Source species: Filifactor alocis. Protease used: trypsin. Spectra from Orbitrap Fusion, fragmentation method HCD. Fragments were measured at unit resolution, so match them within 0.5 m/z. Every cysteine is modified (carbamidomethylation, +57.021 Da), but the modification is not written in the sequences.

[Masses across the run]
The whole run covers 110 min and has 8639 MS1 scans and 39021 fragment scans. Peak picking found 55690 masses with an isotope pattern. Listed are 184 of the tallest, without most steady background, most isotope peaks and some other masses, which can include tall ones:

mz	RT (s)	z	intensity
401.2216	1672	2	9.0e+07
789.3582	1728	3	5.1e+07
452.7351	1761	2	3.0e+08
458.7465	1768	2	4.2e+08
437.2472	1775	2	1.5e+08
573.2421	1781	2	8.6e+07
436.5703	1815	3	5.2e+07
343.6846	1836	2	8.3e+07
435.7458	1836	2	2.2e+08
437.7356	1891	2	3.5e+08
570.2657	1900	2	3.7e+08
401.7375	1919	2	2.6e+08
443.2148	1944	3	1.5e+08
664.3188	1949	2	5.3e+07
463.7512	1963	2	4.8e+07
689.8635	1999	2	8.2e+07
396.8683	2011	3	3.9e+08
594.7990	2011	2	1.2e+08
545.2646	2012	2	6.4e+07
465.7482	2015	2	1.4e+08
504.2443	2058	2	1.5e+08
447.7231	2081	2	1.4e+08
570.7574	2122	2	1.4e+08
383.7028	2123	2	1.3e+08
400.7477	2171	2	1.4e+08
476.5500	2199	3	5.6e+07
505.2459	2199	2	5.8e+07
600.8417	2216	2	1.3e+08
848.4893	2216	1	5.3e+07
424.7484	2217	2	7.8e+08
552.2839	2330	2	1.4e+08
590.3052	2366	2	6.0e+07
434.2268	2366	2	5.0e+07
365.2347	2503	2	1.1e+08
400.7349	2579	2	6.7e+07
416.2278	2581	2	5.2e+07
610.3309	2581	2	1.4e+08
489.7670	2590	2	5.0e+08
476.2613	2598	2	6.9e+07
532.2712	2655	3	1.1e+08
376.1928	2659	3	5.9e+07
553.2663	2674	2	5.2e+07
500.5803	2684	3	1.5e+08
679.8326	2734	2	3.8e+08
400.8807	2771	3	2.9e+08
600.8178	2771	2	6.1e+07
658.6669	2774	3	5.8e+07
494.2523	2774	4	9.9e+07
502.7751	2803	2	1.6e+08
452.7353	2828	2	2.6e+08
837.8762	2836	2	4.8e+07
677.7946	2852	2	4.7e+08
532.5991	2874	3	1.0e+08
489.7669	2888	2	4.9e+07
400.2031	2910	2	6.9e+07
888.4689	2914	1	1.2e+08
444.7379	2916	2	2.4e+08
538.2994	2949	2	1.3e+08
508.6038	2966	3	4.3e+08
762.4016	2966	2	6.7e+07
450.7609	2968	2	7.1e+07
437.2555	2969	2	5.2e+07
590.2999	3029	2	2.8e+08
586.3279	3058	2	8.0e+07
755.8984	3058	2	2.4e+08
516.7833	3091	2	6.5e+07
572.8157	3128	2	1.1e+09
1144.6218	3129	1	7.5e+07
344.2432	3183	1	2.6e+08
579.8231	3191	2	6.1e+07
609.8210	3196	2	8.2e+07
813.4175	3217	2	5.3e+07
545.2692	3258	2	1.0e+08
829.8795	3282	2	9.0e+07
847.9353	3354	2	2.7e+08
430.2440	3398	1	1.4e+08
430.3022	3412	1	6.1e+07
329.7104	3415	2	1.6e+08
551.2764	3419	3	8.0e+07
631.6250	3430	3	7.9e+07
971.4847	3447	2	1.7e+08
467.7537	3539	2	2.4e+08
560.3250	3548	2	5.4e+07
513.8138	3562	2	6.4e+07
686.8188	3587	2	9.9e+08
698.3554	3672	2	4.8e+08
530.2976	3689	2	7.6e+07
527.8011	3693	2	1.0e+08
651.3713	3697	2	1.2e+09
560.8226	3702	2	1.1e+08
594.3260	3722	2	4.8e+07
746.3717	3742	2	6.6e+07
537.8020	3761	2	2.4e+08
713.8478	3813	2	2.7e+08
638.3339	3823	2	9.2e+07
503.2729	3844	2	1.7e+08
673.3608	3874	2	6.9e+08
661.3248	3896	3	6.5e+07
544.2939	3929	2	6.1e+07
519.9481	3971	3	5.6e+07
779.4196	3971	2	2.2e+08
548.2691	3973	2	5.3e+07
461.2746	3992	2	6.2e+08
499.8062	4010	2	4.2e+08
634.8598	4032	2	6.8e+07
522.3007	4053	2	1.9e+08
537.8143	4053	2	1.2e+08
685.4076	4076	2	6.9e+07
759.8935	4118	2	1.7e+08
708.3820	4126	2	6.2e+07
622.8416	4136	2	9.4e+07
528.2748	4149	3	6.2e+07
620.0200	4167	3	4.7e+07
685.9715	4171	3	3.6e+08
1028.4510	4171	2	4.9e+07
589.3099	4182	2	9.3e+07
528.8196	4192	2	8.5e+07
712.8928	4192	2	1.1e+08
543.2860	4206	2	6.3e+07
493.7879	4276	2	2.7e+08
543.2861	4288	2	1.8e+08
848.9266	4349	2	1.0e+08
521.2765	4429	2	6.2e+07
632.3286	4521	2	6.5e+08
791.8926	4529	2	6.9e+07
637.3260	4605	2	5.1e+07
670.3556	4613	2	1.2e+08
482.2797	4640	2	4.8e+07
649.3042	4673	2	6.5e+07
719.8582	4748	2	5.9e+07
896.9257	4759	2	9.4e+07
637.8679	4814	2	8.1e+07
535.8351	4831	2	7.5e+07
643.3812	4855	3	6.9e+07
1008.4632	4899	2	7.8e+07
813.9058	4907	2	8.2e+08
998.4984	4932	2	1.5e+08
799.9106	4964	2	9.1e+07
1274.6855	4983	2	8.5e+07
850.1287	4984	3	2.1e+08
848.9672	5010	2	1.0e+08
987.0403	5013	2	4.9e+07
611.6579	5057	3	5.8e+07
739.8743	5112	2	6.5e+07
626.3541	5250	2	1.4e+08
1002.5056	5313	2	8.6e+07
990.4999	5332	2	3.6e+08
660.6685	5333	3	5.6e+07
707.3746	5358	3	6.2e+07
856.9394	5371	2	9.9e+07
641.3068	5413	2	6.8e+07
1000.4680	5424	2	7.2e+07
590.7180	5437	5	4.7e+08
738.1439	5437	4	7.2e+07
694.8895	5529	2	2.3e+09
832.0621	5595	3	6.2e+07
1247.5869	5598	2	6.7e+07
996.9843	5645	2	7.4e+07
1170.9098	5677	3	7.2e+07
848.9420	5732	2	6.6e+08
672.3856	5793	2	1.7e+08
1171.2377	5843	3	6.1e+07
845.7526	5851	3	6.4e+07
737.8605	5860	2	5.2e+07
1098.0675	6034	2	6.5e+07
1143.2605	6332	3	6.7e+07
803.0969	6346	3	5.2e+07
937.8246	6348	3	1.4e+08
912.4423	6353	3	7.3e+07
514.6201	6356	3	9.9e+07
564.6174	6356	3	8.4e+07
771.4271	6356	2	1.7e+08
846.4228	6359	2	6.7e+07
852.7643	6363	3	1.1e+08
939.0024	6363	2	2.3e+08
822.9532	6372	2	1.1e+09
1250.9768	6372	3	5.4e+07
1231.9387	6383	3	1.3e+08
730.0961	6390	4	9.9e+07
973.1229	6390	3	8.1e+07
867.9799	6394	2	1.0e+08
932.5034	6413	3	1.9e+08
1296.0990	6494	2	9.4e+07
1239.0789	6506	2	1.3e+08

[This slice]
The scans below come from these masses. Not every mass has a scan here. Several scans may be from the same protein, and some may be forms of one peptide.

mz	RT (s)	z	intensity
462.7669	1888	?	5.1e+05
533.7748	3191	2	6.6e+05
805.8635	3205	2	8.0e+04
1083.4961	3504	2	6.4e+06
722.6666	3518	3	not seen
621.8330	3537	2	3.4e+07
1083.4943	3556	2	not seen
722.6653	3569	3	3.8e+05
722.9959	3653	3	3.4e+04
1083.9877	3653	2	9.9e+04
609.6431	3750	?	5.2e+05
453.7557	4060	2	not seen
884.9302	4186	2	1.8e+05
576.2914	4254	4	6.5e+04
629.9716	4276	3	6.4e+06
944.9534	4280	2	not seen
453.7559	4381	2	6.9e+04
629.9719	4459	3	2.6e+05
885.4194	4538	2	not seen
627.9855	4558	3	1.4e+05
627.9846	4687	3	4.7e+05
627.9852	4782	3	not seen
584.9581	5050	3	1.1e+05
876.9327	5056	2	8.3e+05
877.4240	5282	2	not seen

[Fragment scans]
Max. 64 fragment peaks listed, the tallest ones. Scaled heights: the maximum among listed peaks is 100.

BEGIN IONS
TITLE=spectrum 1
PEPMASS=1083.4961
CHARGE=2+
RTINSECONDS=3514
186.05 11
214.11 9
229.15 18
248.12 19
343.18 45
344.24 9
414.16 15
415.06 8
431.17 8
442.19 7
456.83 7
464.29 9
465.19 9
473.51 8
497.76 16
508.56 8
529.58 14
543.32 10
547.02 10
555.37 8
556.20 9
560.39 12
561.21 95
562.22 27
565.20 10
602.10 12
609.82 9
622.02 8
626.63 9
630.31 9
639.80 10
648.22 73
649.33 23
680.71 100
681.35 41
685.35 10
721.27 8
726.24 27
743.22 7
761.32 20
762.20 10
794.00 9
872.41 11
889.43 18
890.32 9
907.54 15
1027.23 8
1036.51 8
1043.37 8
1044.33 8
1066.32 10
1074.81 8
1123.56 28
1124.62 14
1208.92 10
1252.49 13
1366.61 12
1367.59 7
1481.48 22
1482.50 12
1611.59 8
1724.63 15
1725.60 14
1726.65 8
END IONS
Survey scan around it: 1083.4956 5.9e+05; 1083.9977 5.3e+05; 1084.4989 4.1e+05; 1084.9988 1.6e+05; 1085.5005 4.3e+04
Interpretation: VENVNEDNESFQLSPSETK, firm
From: Copper amine oxidase domain protein (HMPREF0389_01545, D6GTV6)
Annotated peaks:
- 229.15: b2
- 248.12: y2
- 343.18: b3
- 414.16: a4
- 442.19: b4
- 464.29: y4
- 543.32: y5-H2O
- 556.20: b5
- 561.21: y5
- 562.22: y5 iso1
- 630.31: y6-H2O
- 648.22: y6
- 649.33: y6 iso1
- 685.35: b6
- 743.22: y7-H2O
- 761.32: y7
- 762.20: y7 iso1
- 872.41: y8-NH3
- 889.43: y8
- 890.32: y8 iso1
- 1036.51: y9
- 1043.37: b9
- 1123.56: y10
- 1124.62: y10 iso1
- 1252.49: y11
- 1366.61: y12
- 1367.59: y12 iso1
- 1481.48: y13
- 1482.50: y13 iso1
- 1724.63: y15
- 1725.60: y15 iso1

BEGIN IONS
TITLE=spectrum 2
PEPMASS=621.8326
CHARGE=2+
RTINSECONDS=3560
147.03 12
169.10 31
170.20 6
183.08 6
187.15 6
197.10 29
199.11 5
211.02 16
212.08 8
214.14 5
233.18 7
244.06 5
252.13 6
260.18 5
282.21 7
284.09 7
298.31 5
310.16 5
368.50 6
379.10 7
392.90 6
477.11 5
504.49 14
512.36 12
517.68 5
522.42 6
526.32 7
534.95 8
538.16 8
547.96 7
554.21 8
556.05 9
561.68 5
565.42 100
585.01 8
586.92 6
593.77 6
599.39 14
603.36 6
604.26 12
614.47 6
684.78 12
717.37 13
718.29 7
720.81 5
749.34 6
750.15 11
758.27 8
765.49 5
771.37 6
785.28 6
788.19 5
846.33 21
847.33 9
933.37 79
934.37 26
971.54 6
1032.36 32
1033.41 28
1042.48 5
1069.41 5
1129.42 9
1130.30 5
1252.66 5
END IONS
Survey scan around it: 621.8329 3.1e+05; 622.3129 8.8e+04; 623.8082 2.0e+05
Interpretation: LPVSELDDNIK, firm
From: Copper amine oxidase domain protein (HMPREF0389_01545, D6GTV6)
Annotated peaks:
- 147.03: y1
- 183.08: a2
- 211.02: b2
- 260.18: y2
- 282.21: a3
- 310.16: b3
- 379.10: b4-H2O
- 526.32: b5
- 565.42: y10++
- 604.26: y5
- 717.37: y6
- 718.29: y6 iso1
- 846.33: y7
- 847.33: y7 iso1
- 933.37: y8
- 934.37: y8 iso1
- 1032.36: y9
- 1129.42: y10
- 1130.30: y10 iso1

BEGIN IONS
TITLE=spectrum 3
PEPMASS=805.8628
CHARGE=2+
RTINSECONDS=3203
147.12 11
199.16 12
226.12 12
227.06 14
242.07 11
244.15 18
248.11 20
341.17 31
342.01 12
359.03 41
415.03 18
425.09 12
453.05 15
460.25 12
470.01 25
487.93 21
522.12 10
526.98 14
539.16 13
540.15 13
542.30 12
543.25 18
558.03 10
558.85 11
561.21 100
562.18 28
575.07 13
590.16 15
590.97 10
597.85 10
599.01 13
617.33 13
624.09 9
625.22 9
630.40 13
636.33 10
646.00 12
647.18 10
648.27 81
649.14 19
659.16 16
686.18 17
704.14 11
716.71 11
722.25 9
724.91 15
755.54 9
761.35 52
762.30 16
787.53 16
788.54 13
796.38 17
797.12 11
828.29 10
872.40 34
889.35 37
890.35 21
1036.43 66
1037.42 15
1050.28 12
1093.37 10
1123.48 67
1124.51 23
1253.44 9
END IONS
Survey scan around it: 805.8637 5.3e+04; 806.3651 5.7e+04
Compared with scan 1, the neutral mass is about 555.27 Da lighter. Shared peaks include that scan's y2, y5, y6, y7, y8, y9 and y10.
Interpretation: EDNESFQLSPSETK, firm
From: Copper amine oxidase domain protein (HMPREF0389_01545, D6GTV6)
Annotated peaks:
- 147.12: y1
- 227.06: b2-H2O
- 248.11: y2
- 341.17: b3-H2O
- 359.03: b3
- 470.01: b4-H2O
- 543.25: y5-H2O
- 558.03: b5-NH3
- 561.21: y5
- 562.18: y5 iso1
- 575.07: b5
- 648.27: y6
- 649.14: y6 iso1
- 704.14: b6-H2O
- 722.25: b6
- 761.35: y7
- 762.30: y7 iso1
- 872.40: y8-NH3
- 889.35: y8
- 890.35: y8 iso1
- 1036.43: y9
- 1037.42: y9 iso1
- 1050.28: b9
- 1123.48: y10
- 1124.51: y10 iso1

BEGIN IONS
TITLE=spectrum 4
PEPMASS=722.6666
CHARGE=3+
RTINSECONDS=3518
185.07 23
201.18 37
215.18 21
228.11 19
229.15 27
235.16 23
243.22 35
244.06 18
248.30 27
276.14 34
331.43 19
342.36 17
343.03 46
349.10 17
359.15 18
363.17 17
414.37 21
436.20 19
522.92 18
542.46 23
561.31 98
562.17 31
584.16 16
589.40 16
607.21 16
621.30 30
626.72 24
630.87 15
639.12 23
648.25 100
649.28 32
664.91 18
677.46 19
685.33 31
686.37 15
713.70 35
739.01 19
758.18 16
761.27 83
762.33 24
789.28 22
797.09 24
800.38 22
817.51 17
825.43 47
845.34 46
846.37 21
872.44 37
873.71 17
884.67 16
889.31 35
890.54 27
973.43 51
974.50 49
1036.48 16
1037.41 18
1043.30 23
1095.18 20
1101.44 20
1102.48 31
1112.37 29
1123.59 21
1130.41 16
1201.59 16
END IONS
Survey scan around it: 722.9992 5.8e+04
The same neutral mass as scan 1, at another charge and at about the same time. Recurring here: that scan's b9, y2, y5, y6, y7, y8, y9 and y10.
Interpretation: VENVNEDNESFQLSPSETK, firm
From: Copper amine oxidase domain protein (HMPREF0389_01545, D6GTV6)
Annotated peaks:
- 201.18: a2
- 229.15: b2
- 248.30: y2
- 343.03: b3
- 359.15: y3-H2O
- 561.31: y5
- 562.17: y5 iso1
- 626.72: y11++
- 639.12: b11++
- 648.25: y6
- 649.28: y6 iso1
- 685.33: b6
- 686.37: b6 iso1
- 761.27: y7
- 762.33: y7 iso1
- 800.38: b7
- 889.31: y8
- 1036.48: y9
- 1043.30: b9
- 1123.59: y10
- 1130.41: b10

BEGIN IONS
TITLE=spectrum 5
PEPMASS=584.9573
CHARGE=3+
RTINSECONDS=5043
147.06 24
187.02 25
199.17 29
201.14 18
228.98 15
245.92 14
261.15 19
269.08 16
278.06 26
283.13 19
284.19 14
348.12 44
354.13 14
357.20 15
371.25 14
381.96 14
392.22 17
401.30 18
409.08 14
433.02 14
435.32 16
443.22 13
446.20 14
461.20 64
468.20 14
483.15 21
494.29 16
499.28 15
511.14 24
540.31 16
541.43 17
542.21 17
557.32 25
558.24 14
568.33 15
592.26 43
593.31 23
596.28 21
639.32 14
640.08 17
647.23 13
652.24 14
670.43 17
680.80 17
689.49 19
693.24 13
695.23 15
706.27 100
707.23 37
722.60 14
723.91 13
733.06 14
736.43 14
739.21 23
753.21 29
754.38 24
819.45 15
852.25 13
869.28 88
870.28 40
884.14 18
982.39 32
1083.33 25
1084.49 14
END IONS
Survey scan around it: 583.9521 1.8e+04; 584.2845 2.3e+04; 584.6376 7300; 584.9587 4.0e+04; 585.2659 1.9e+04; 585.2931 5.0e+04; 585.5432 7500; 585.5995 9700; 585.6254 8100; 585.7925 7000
Interpretation: GDVGNGGLTLYNMLSNK, firm
From: Copper amine oxidase domain protein (HMPREF0389_01545, D6GTV6)
Annotated peaks:
- 147.06: y1
- 261.15: y2
- 348.12: y3
- 435.32: y7++
- 443.22: b5 or y4-H2O
- 461.20: y4
- 592.26: y5
- 652.24: b8-H2O
- 706.27: y6
- 707.23: y6 iso1
- 869.28: y7
- 870.28: y7 iso1
- 982.39: y8

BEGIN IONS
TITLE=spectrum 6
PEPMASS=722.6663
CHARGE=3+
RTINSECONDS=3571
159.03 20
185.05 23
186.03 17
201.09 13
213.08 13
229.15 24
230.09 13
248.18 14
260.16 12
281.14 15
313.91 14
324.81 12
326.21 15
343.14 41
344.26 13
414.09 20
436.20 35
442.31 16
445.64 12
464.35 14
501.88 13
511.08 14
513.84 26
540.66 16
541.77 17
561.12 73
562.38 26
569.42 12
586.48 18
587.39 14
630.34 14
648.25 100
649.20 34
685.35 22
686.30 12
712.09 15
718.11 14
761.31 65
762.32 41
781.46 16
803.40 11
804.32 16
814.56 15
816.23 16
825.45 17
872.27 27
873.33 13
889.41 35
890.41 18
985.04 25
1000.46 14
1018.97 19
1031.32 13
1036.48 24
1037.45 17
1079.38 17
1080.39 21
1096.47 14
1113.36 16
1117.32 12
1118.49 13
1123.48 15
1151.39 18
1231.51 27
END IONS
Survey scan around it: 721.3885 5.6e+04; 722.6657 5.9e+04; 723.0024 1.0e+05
Same neutral mass as scan 1, in a different charge state. Shared peaks include scan 1's b6, y2, y5, y6, y7, y8, y9 and y10.
Interpretation: VENVNEDNESFQLSPSETK, firm
From: Copper amine oxidase domain protein (HMPREF0389_01545, D6GTV6)
Annotated peaks:
- 201.09: a2
- 229.15: b2
- 248.18: y2
- 281.14: y5++
- 324.81: y6++
- 343.14: b3
- 442.31: b4
- 561.12: y5
- 562.38: y10++
- 630.34: b11-H2O++ or y6-H2O
- 648.25: y6
- 649.20: y6 iso1
- 685.35: b6
- 686.30: b6 iso1
- 761.31: y7
- 762.32: y7 iso1
- 803.40: b14++
- 889.41: y8
- 890.41: y8 iso1
- 1036.48: y9
- 1037.45: y9 iso1
- 1123.48: y10

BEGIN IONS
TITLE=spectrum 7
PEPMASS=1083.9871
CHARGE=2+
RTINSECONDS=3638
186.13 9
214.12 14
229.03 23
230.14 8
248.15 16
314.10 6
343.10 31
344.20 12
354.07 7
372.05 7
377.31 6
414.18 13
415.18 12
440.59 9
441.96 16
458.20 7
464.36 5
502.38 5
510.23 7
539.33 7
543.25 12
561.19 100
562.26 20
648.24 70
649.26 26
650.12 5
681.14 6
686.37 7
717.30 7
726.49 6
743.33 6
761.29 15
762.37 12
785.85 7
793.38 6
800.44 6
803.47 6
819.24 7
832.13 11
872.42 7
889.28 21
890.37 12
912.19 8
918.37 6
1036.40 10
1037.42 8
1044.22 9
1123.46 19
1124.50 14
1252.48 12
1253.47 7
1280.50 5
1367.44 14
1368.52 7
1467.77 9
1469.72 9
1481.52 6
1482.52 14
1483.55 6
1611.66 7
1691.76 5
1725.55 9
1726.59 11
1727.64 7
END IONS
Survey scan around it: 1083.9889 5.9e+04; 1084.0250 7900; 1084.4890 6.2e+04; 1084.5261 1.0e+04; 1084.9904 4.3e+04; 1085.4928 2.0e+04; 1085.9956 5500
Relative to scan 4, this peptide measures about 0.98 Da heavier. Shared peaks include scan 4's b3, y2, y5, y6, y7, y8, y9 and y10.
Interpretation: VENVNEDN[Deamidated]ESFQLSPSETK, good / VENVNEDNESFQ[Deamidated]LSPSETK, speculative
From: Copper amine oxidase domain protein (HMPREF0389_01545, D6GTV6)
Annotated peaks, assuming the first:
- 229.03: b2
- 248.15: y2
- 343.10: b3
- 414.18: a4
- 441.96: b4
- 543.25: y5-H2O
- 561.19: y5
- 562.26: y5 iso1
- 648.24: y6
- 649.26: y6 iso1
- 743.33: y7-H2O
- 761.29: y7
- 872.42: y8-NH3
- 889.28: y8
- 890.37: y8 iso1
- 1036.40: y9
- 1037.42: y9 iso1
- 1044.22: b9
- 1123.46: y10
- 1124.50: y10 iso1
- 1252.48: y11
- 1253.47: y11 iso1
- 1367.44: y12
- 1368.52: y12 iso1
- 1482.52: y13
- 1483.55: y13 iso1
- 1611.66: y14
- 1725.55: y15
- 1726.59: y15 iso1

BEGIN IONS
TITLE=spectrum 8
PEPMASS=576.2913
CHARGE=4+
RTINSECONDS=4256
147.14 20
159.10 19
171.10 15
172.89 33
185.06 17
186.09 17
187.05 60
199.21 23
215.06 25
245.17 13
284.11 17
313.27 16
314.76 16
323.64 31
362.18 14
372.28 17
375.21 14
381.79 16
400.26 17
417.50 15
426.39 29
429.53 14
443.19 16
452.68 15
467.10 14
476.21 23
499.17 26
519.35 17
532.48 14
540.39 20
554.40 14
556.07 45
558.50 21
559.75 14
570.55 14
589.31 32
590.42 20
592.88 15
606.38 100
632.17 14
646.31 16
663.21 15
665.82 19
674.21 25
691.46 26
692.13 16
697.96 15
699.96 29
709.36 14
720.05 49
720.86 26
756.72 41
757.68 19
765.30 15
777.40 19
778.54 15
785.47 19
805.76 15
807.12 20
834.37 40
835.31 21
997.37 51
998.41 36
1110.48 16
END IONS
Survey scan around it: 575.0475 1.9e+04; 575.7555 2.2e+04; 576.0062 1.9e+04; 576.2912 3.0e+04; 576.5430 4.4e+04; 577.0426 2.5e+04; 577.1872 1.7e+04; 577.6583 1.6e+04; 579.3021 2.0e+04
Interpretation: EYKGDVGN[Deamidated]GGLTLYNMLSNKK, good
From: Copper amine oxidase domain protein (HMPREF0389_01545, D6GTV6)
Annotated peaks:
- 147.14: y1
- 375.21: b7++
- 476.21: y4
- 499.17: y8++
- 556.07: y9++
- 589.31: y5
- 606.38: y10++
- 674.21: b6-H2O
- 691.46: y12++
- 720.05: y13++
- 777.40: y14++
- 805.76: y15++
- 834.37: y7
- 835.31: y7 iso1
- 997.37: y8
- 998.41: y8 iso1
- 1110.48: y9

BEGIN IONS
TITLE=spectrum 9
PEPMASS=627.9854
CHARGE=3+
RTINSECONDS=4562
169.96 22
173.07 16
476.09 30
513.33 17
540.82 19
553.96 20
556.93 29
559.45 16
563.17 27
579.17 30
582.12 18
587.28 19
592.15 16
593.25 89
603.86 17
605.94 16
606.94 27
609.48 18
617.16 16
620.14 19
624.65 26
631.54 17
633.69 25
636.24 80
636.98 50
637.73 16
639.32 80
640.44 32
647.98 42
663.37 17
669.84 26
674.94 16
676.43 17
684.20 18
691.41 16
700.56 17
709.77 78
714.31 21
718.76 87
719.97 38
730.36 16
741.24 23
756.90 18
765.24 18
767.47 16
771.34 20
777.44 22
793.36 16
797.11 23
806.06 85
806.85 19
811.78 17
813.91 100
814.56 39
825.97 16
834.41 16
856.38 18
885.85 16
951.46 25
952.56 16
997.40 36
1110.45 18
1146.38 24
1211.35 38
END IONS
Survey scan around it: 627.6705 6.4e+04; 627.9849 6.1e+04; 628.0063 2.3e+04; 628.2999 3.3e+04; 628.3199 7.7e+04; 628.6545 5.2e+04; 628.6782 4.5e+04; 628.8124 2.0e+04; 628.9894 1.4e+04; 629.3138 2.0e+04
Compared with scan 8, this peptide measures about 420.20 Da lighter. The peaks in common include that scan's y4, y7, y8, y9, y12++, y14++ and y15++.
Interpretation: GDVGN[Deamidated]GGLTLYNMLSNKK, tentative
From: Copper amine oxidase domain protein (HMPREF0389_01545, D6GTV6), if the peptide is right
Annotated peaks:
- 476.09: y4
- 582.12: b12++
- 691.41: y12++
- 777.44: y14++
- 806.06: y15++
- 834.41: y7
- 997.40: y8
- 1110.45: y9
- 1211.35: y10

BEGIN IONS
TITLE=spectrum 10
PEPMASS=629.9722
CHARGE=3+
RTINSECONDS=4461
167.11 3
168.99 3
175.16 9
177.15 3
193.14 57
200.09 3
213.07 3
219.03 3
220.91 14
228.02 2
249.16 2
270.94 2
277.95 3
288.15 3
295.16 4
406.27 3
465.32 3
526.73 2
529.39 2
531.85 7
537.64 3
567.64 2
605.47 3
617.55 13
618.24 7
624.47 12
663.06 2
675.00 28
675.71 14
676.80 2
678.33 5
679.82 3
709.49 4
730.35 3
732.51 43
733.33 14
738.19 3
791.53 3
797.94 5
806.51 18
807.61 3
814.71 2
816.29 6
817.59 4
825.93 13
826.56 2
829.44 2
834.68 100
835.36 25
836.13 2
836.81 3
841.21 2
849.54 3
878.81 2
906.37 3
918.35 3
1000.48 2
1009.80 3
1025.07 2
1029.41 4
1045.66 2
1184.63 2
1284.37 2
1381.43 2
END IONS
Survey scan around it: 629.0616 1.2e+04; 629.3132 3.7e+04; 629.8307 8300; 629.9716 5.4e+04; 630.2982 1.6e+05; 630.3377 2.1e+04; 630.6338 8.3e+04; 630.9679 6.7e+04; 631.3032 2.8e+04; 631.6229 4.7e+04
Interpretation: GYGFDNGDRDLYLNIR, firm
From: Copper amine oxidase domain protein (HMPREF0389_01545, D6GTV6)
Annotated peaks:
- 175.16: y1
- 193.14: a2
- 220.91: b2
- 277.95: b3
- 288.15: y2
- 617.55: y10++
- 675.00: y11++
- 678.33: y5
- 732.51: y12++
- 834.68: y14++
- 906.37: y7

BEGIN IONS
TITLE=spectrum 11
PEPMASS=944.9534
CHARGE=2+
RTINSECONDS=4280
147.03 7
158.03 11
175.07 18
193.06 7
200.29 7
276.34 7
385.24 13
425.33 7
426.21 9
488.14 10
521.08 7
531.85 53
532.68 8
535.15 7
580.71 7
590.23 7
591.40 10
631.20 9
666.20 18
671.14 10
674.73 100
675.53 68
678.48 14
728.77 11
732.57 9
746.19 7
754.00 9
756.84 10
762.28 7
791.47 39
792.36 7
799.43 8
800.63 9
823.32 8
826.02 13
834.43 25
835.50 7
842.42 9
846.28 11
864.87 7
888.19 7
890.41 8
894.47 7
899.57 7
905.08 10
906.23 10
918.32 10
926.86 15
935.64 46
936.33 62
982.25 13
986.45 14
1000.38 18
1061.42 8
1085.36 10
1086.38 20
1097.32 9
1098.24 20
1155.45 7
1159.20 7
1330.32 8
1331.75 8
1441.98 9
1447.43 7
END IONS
Interpretation: GYGFDNGDRDLYLNIR isolated at M+1, firm
From: Copper amine oxidase domain protein (HMPREF0389_01545, D6GTV6)
Annotated peaks:
- 158.03: y1-NH3
- 175.07: y1
- 193.06: a2
- 385.24: y3-NH3
- 425.33: b4
- 531.85: y8++
- 674.73: y11++
- 678.48: y5
- 732.57: y12++
- 791.47: y6
- 792.36: y6 iso1
- 834.43: y14++
- 906.23: y7
- 935.64: precursor-H2O++
- 936.33: precursor-NH3++
- 982.25: b9
- 1097.32: b10
- 1331.75: y11-NH3

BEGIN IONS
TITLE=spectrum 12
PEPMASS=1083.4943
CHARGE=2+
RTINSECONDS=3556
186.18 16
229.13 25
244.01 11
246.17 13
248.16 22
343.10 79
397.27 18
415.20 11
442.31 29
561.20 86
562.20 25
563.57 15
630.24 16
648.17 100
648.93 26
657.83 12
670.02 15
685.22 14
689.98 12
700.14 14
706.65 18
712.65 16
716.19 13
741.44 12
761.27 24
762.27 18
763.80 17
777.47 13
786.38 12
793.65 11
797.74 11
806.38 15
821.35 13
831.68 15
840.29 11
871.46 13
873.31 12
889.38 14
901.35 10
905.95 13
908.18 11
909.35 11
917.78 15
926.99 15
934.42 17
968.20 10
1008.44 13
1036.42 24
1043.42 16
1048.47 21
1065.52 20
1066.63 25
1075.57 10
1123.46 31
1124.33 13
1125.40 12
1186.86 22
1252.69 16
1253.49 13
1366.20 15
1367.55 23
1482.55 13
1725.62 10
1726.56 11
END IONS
Same neutral mass as scan 6, at another charge and at about the same time. Shared peaks include scan 6's b6, y2, y5, y6, y7, y8, y9 and y10.
Interpretation: VENVNEDNESFQLSPSETK, firm
From: Copper amine oxidase domain protein (HMPREF0389_01545, D6GTV6)
Annotated peaks:
- 229.13: b2
- 248.16: y2
- 343.10: b3
- 442.31: b4
- 561.20: y5
- 562.20: y5 iso1
- 630.24: y6-H2O
- 648.17: y6
- 685.22: b6
- 741.44: y13++
- 761.27: y7
- 871.46: y8-H2O
- 889.38: y8
- 1036.42: y9
- 1043.42: b9
- 1123.46: y10
- 1124.33: y10 iso1
- 1252.69: y11

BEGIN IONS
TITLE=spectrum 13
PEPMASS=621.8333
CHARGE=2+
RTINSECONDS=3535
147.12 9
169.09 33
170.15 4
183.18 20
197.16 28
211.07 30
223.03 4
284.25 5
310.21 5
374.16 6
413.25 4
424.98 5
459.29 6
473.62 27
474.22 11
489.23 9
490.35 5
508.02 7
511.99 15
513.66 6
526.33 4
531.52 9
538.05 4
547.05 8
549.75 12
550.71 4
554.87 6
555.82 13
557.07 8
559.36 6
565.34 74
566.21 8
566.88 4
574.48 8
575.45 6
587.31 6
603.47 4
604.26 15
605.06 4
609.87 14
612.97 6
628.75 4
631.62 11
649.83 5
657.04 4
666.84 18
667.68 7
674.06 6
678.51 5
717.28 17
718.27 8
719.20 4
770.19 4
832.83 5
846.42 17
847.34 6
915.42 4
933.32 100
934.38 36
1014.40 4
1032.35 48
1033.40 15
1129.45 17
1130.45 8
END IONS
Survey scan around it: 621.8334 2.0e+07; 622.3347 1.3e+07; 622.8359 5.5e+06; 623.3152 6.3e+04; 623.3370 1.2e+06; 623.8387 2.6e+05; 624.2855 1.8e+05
Same precursor as scan 2 and at about the same time. Shared peaks include that scan's y1, y5, y6, y7, y8, y9, y10 and y10++.
Interpretation: LPVSELDDNIK, firm
From: Copper amine oxidase domain protein (HMPREF0389_01545, D6GTV6)
Annotated peaks:
- 147.12: y1
- 183.18: a2
- 211.07: b2
- 310.21: b3
- 374.16: y3
- 489.23: y4
- 526.33: b5
- 565.34: y10++
- 587.31: y5-NH3
- 604.26: y5
- 605.06: y5 iso1
- 717.28: y6
- 718.27: y6 iso1
- 846.42: y7
- 847.34: y7 iso1
- 915.42: y8-H2O
- 933.32: y8
- 934.38: y8 iso1
- 1014.40: y9-H2O
- 1032.35: y9
- 1033.40: y9 iso1
- 1129.45: y10
- 1130.45: y10 iso1

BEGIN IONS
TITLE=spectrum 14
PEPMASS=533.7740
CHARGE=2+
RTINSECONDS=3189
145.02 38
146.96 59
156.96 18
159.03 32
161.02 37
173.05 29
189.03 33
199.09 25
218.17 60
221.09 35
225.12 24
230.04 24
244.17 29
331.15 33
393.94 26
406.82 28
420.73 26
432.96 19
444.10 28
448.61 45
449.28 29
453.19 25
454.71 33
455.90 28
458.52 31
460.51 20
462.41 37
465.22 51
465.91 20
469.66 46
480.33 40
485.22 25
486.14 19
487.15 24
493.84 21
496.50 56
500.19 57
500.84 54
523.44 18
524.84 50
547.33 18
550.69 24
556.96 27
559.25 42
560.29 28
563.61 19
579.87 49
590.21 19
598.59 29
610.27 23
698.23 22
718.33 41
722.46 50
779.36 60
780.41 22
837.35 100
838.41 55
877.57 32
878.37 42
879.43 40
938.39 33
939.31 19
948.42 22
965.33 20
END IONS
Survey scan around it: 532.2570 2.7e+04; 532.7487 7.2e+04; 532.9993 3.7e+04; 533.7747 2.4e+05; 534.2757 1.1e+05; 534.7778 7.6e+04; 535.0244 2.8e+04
Interpretation: TSVENEFLK, good
From: Copper amine oxidase domain protein (HMPREF0389_01545, D6GTV6)
Annotated peaks:
- 146.96: y1
- 161.02: a2
- 189.03: b2
- 524.84: precursor-H2O++
- 779.36: y6
- 780.41: y6 iso1
- 878.37: y7
- 948.42: y8-NH3
- 965.33: y8

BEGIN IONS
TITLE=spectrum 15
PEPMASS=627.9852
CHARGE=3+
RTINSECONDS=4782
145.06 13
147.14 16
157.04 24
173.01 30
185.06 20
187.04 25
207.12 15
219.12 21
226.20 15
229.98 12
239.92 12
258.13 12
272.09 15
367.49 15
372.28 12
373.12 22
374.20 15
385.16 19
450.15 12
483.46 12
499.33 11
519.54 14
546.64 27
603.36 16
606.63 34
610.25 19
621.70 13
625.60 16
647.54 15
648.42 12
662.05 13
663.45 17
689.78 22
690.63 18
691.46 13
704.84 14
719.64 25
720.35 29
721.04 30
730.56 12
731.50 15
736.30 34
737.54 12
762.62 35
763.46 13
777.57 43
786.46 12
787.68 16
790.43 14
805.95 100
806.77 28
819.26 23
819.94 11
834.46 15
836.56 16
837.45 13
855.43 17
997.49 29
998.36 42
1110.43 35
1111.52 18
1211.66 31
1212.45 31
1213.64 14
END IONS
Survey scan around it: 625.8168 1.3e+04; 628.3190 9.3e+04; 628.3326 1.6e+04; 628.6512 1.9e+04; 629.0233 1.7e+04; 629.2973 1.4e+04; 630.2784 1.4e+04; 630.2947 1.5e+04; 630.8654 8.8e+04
Compared with scan 8, this peptide measures about 420.20 Da lighter. The peaks in common include that scan's y1, y7, y8, y8++, y9, y10++, y14++ and y15++.
Interpretation: GDVGN[Deamidated]GGLTLYNMLSNKK, good
From: Copper amine oxidase domain protein (HMPREF0389_01545, D6GTV6)
Annotated peaks:
- 145.06: a2
- 147.14: y1
- 173.01: b2
- 258.13: y2-NH3
- 272.09: b3
- 499.33: y8++
- 606.63: y10++
- 647.54: b13++
- 720.35: y6
- 777.57: y14++
- 805.95: y15++
- 834.46: y7
- 855.43: y16++
- 997.49: y8
- 1110.43: y9
- 1111.52: y9 iso1
- 1211.66: y10

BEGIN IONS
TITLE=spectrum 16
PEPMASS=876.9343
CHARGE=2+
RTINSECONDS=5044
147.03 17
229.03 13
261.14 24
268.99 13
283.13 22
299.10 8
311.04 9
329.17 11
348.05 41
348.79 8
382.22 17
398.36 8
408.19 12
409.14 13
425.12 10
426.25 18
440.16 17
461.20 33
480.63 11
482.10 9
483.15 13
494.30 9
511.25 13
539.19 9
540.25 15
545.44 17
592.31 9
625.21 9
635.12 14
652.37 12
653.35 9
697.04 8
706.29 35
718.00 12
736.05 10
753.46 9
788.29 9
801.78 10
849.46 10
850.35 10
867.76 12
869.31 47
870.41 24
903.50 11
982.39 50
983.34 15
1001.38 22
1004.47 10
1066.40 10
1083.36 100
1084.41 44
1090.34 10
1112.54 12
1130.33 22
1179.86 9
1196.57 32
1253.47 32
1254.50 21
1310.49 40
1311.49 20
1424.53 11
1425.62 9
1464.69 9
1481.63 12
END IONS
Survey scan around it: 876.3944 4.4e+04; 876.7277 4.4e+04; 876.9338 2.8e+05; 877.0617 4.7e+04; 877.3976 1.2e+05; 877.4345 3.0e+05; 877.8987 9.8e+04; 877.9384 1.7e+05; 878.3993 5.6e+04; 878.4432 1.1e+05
The same neutral mass as scan 5, in a different charge state and at about the same time. Shared peaks include scan 5's y1, y2, y3, y4, y5, y6, y7 and y8.
Interpretation: GDVGNGGLTLYNMLSNK, firm
From: Copper amine oxidase domain protein (HMPREF0389_01545, D6GTV6)
Annotated peaks:
- 147.03: y1
- 261.14: y2
- 311.04: b4-H2O
- 329.17: b4
- 348.05: y3
- 425.12: b5-H2O
- 461.20: y4
- 482.10: b6-H2O
- 483.15: b6-NH3
- 539.19: b7-H2O
- 540.25: b7-NH3
- 592.31: y5
- 706.29: y6
- 867.76: precursor-H2O++
- 869.31: y7
- 870.41: y7 iso1
- 982.39: y8
- 983.34: y8 iso1
- 1066.40: y9-NH3
- 1083.36: y9
- 1084.41: y9 iso1
- 1196.57: y10
- 1253.47: y11
- 1254.50: y11 iso1
- 1310.49: y12
- 1311.49: y12 iso1
- 1424.53: y13
- 1425.62: y13 iso1
- 1481.63: y14

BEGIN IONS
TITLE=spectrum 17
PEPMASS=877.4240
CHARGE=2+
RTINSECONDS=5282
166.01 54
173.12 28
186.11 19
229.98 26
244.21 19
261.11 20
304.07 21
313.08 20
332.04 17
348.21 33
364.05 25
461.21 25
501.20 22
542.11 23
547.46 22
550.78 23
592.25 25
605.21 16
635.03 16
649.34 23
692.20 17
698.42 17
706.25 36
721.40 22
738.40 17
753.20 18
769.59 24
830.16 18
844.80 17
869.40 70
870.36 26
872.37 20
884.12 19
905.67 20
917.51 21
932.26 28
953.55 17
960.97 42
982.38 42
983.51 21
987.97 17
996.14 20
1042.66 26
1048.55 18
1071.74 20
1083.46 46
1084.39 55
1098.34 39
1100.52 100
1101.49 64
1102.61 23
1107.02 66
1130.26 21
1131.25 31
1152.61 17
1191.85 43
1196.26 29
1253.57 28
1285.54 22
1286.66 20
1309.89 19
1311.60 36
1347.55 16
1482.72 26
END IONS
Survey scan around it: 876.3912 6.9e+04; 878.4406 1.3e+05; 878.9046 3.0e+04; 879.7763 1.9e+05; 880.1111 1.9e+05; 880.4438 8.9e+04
Compared with scan 16, the neutral mass is about 0.98 Da heavier. Shared peaks include scan 16's y3, y4, y5, y6, y7, y8, y9 and y11.
Interpretation: GDVGN[Deamidated]GGLTLYNMLSNK, fair
From: Copper amine oxidase domain protein (HMPREF0389_01545, D6GTV6), if the peptide is right
Annotated peaks:
- 173.12: b2
- 244.21: a3 or y2-NH3
- 261.11: y2
- 348.21: y3
- 461.21: y4
- 501.20: b6
- 592.25: y5
- 706.25: y6
- 869.40: y7
- 870.36: y7 iso1
- 982.38: y8
- 983.51: y8 iso1
- 1048.55: b11
- 1083.46: y9
- 1253.57: y11
- 1482.72: y14

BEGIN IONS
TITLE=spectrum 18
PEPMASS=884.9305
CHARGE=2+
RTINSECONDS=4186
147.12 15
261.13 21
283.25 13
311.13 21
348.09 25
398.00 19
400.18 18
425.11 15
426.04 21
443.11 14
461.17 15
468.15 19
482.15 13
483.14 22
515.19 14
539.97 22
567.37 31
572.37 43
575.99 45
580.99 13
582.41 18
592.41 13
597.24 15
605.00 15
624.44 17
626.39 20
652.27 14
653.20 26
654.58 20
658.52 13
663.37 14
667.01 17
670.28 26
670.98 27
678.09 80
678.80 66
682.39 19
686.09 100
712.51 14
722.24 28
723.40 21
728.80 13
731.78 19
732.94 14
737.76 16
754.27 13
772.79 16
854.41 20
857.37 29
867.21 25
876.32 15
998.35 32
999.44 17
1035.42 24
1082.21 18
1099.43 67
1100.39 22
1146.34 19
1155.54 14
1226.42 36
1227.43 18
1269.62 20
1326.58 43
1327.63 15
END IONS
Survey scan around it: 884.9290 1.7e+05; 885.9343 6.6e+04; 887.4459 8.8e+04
Compared with scan 16, the neutral mass is about 15.99 Da heavier. The peaks in common include scan 16's y1, y2, y3 and y4. Shifted by that mass: that scan's y6 to 722.24, y8 to 998.35, y9 to 1099.43, y11 to 1269.62, y12 to 1326.58.
Interpretation: GDVGNGGLTLYNM[Oxidation]LSNK, firm
From: Copper amine oxidase domain protein (HMPREF0389_01545, D6GTV6)
Annotated peaks:
- 147.12: y1
- 261.13: y2
- 311.13: b4-H2O
- 348.09: y3
- 425.11: b5-H2O
- 426.04: b5-NH3
- 443.11: b5
- 461.17: y4
- 482.15: b6-H2O
- 483.14: b6-NH3
- 652.27: b8-H2O
- 653.20: b8-NH3
- 670.28: b8
- 722.24: y6
- 754.27: b9-NH3
- 998.35: y8
- 999.44: y8 iso1
- 1099.43: y9
- 1100.39: y9 iso1
- 1269.62: y11
- 1326.58: y12
- 1327.63: y12 iso1

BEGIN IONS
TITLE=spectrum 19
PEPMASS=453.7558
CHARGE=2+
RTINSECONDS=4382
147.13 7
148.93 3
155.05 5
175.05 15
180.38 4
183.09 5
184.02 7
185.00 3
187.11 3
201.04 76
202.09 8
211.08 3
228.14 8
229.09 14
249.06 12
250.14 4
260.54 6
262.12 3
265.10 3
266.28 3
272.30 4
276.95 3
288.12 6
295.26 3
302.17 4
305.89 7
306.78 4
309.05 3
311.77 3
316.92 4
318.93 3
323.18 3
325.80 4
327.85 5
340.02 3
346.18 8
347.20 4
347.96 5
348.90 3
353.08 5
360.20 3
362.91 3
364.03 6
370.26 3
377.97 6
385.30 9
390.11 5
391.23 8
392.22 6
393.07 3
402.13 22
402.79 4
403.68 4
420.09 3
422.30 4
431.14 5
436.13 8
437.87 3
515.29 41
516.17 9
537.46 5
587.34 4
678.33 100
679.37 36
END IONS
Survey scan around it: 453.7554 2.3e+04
Against scan 10, this peptide measures about 981.40 Da lighter. Recurring here: scan 10's y1, y2 and y5.
Interpretation: DLYLNIR, firm
From: Copper amine oxidase domain protein (HMPREF0389_01545, D6GTV6)
Annotated peaks:
- 175.05: y1
- 201.04: a2
- 211.08: b2-H2O
- 229.09: b2
- 288.12: y2
- 402.13: y3
- 515.29: y4
- 516.17: y4 iso1
- 678.33: y5
- 679.37: y5 iso1

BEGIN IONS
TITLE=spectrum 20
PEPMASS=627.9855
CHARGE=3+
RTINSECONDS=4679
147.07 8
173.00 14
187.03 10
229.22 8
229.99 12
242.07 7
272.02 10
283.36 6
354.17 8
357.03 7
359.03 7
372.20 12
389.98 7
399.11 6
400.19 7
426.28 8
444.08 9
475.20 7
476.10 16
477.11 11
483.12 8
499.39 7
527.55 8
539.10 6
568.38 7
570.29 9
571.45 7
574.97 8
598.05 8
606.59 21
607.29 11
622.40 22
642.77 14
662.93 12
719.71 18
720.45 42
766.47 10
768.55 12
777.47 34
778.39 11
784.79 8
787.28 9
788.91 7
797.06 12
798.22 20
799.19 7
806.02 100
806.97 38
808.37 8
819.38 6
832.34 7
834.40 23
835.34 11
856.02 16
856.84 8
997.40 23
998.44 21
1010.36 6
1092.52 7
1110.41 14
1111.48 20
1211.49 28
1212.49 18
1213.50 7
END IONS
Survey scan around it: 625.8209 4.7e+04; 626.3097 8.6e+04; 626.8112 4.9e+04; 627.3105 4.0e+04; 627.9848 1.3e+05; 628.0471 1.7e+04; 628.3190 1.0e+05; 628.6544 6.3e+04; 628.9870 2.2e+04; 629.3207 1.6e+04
Same precursor as scan 15, but 2 min earlier. Recurring here: that scan's y7, y8, y8++, y9, y10, y10++, y14++ and y15++.
Interpretation: GDVGN[Deamidated]GGLTLYNMLSNKK, good
From: Copper amine oxidase domain protein (HMPREF0389_01545, D6GTV6)
Annotated peaks:
- 147.07: y1
- 173.00: b2
- 272.02: b3
- 372.20: y3-NH3
- 444.08: b5
- 476.10: y4
- 483.12: b6-H2O
- 499.39: y8++
- 606.59: y10++
- 662.93: y11++
- 719.71: y13++
- 720.45: y6
- 777.47: y14++
- 797.06: y15-H2O++
- 806.02: y15++
- 834.40: y7
- 835.34: y7 iso1
- 997.40: y8
- 1092.52: y9-H2O
- 1110.41: y9
- 1211.49: y10
- 1212.49: y10 iso1

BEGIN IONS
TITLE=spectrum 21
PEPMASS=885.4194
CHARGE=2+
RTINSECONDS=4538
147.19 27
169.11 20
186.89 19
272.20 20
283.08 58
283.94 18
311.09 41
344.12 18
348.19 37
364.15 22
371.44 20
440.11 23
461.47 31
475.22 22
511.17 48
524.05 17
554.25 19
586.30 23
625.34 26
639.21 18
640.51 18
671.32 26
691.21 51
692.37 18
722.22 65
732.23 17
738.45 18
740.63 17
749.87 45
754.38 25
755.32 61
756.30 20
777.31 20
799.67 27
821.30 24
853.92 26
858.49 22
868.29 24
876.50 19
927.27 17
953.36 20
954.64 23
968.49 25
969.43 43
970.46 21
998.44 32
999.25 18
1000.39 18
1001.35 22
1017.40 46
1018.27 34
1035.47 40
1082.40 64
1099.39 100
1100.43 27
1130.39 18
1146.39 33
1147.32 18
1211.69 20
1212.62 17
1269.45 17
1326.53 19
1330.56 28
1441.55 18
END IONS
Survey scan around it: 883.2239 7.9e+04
Relative to scan 18, this peptide measures about 0.98 Da heavier. Recurring here: that scan's y1, y3, y4, y6, y8, y9, y11 and y12.
Interpretation: GDVGN[Deamidated]GGLTLYNM[Oxidation]LSNK, firm
From: Copper amine oxidase domain protein (HMPREF0389_01545, D6GTV6)
Annotated peaks:
- 147.19: y1
- 272.20: b3
- 311.09: b4-H2O
- 348.19: y3
- 461.47: y4
- 671.32: b8
- 722.22: y6
- 749.87: y14++
- 754.38: b9-H2O
- 755.32: b9-NH3
- 756.30: b9-NH3 iso1
- 799.67: y15++
- 868.29: y7-NH3 or b10-NH3
- 876.50: precursor-H2O++
- 998.44: y8
- 999.25: y8 iso1
- 1099.39: y9
- 1100.43: y9 iso1
- 1269.45: y11
- 1326.53: y12
- 1441.55: y13

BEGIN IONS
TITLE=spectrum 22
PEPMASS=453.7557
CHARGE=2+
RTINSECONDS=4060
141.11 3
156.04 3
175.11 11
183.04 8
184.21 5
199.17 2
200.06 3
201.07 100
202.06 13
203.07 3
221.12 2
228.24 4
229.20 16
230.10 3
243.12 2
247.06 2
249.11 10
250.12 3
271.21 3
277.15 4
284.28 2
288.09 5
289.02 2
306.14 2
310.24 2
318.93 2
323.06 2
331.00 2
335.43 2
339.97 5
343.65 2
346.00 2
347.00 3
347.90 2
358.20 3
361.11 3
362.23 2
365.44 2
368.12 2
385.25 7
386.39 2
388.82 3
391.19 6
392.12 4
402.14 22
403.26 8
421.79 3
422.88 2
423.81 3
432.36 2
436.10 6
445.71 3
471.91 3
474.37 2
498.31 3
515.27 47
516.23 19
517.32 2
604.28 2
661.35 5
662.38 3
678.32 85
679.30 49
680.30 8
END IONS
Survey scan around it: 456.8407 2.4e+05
The same precursor as scan 19, but 5 min earlier. The peaks in common include scan 19's b2, y1, y2, y3, y4 and y5.
Interpretation: DLYLNIR, firm
From: Copper amine oxidase domain protein (HMPREF0389_01545, D6GTV6)
Annotated peaks:
- 175.11: y1
- 201.07: a2
- 229.20: b2
- 288.09: y2
- 402.14: y3
- 403.26: y3 iso1
- 515.27: y4
- 516.23: y4 iso1
- 661.35: y5-NH3
- 678.32: y5
- 679.30: y5 iso1

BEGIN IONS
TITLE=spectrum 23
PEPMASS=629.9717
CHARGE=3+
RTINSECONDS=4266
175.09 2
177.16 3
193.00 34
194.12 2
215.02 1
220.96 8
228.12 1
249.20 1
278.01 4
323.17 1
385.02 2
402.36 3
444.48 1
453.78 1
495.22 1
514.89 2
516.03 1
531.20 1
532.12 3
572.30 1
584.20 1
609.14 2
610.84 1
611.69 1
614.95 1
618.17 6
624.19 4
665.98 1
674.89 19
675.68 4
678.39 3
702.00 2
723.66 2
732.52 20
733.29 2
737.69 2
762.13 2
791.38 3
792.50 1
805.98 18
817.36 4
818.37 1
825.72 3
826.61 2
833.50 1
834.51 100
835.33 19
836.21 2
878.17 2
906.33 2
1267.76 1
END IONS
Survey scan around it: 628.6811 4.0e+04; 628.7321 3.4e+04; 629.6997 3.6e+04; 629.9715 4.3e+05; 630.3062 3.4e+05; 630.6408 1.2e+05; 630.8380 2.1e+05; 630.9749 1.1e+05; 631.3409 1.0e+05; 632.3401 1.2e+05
The same precursor as scan 10, but 3 min earlier. Recurring here: scan 10's b2, b3, y1, y5, y11++, y12++ and y14++.
Interpretation: GYGFDNGDRDLYLNIR, firm
From: Copper amine oxidase domain protein (HMPREF0389_01545, D6GTV6)
Annotated peaks:
- 175.09: y1
- 193.00: a2
- 220.96: b2
- 278.01: b3
- 402.36: y3
- 618.17: y10++
- 624.19: precursor-H2O+++
- 674.89: y11++
- 678.39: y5
- 732.52: y12++
- 791.38: y6
- 792.50: y6 iso1
- 805.98: y13++
- 834.51: y14++

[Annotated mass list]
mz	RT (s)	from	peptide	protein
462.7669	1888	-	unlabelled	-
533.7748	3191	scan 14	TSVENEFLK	Copper amine oxidase domain protein (D6GTV6)
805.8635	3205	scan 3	EDNESFQLSPSETK	Copper amine oxidase domain protein (D6GTV6)
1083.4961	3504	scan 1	VENVNEDNESFQLSPSETK	Copper amine oxidase domain protein (D6GTV6)
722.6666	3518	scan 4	VENVNEDNESFQLSPSETK	Copper amine oxidase domain protein (D6GTV6)
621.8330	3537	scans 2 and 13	LPVSELDDNIK	Copper amine oxidase domain protein (D6GTV6)
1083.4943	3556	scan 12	VENVNEDNESFQLSPSETK	Copper amine oxidase domain protein (D6GTV6)
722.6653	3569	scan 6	VENVNEDNESFQLSPSETK	Copper amine oxidase domain protein (D6GTV6)
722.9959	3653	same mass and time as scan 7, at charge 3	VENVNEDN[Deamidated]ESFQLSPSETK (site uncertain)	Copper amine oxidase domain protein (D6GTV6)
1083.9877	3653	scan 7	VENVNEDN[Deamidated]ESFQLSPSETK (site uncertain)	Copper amine oxidase domain protein (D6GTV6)
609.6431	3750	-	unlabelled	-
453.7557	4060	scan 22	DLYLNIR	Copper amine oxidase domain protein (D6GTV6)
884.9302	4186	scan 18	GDVGNGGLTLYNM[Oxidation]LSNK	Copper amine oxidase domain protein (D6GTV6)
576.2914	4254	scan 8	EYKGDVGN[Deamidated]GGLTLYNMLSNKK	Copper amine oxidase domain protein (D6GTV6)
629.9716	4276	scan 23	GYGFDNGDRDLYLNIR	Copper amine oxidase domain protein (D6GTV6)
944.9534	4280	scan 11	GYGFDNGDRDLYLNIR isolated at M+1	Copper amine oxidase domain protein (D6GTV6)
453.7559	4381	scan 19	DLYLNIR	Copper amine oxidase domain protein (D6GTV6)
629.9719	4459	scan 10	GYGFDNGDRDLYLNIR	Copper amine oxidase domain protein (D6GTV6)
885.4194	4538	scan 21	GDVGN[Deamidated]GGLTLYNM[Oxidation]LSNK	Copper amine oxidase domain protein (D6GTV6)
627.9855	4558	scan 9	GDVGN[Deamidated]GGLTLYNMLSNKK (uncertain)	Copper amine oxidase domain protein (D6GTV6), if the peptide is right
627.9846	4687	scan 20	GDVGN[Deamidated]GGLTLYNMLSNKK	Copper amine oxidase domain protein (D6GTV6)
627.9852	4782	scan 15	GDVGN[Deamidated]GGLTLYNMLSNKK	Copper amine oxidase domain protein (D6GTV6)
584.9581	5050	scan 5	GDVGNGGLTLYNMLSNK	Copper amine oxidase domain protein (D6GTV6)
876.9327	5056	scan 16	GDVGNGGLTLYNMLSNK	Copper amine oxidase domain protein (D6GTV6)
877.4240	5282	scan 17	GDVGN[Deamidated]GGLTLYNMLSNK (uncertain)	Copper amine oxidase domain protein (D6GTV6), if the peptide is right

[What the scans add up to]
- Scans 1, 2, 3, 4, 5, 6, 7, 8, 10, 11, 12, 13, 14, 15, 16, 18, 19, 20, 21, 22 and 23: 9 peptides of Copper amine oxidase domain protein (HMPREF0389_01545, D6GTV6). These scans cover residues 133-141, 151-161, 166-200 and 207-227 of its 272 residues. Scans 9 and 17 may belong here too.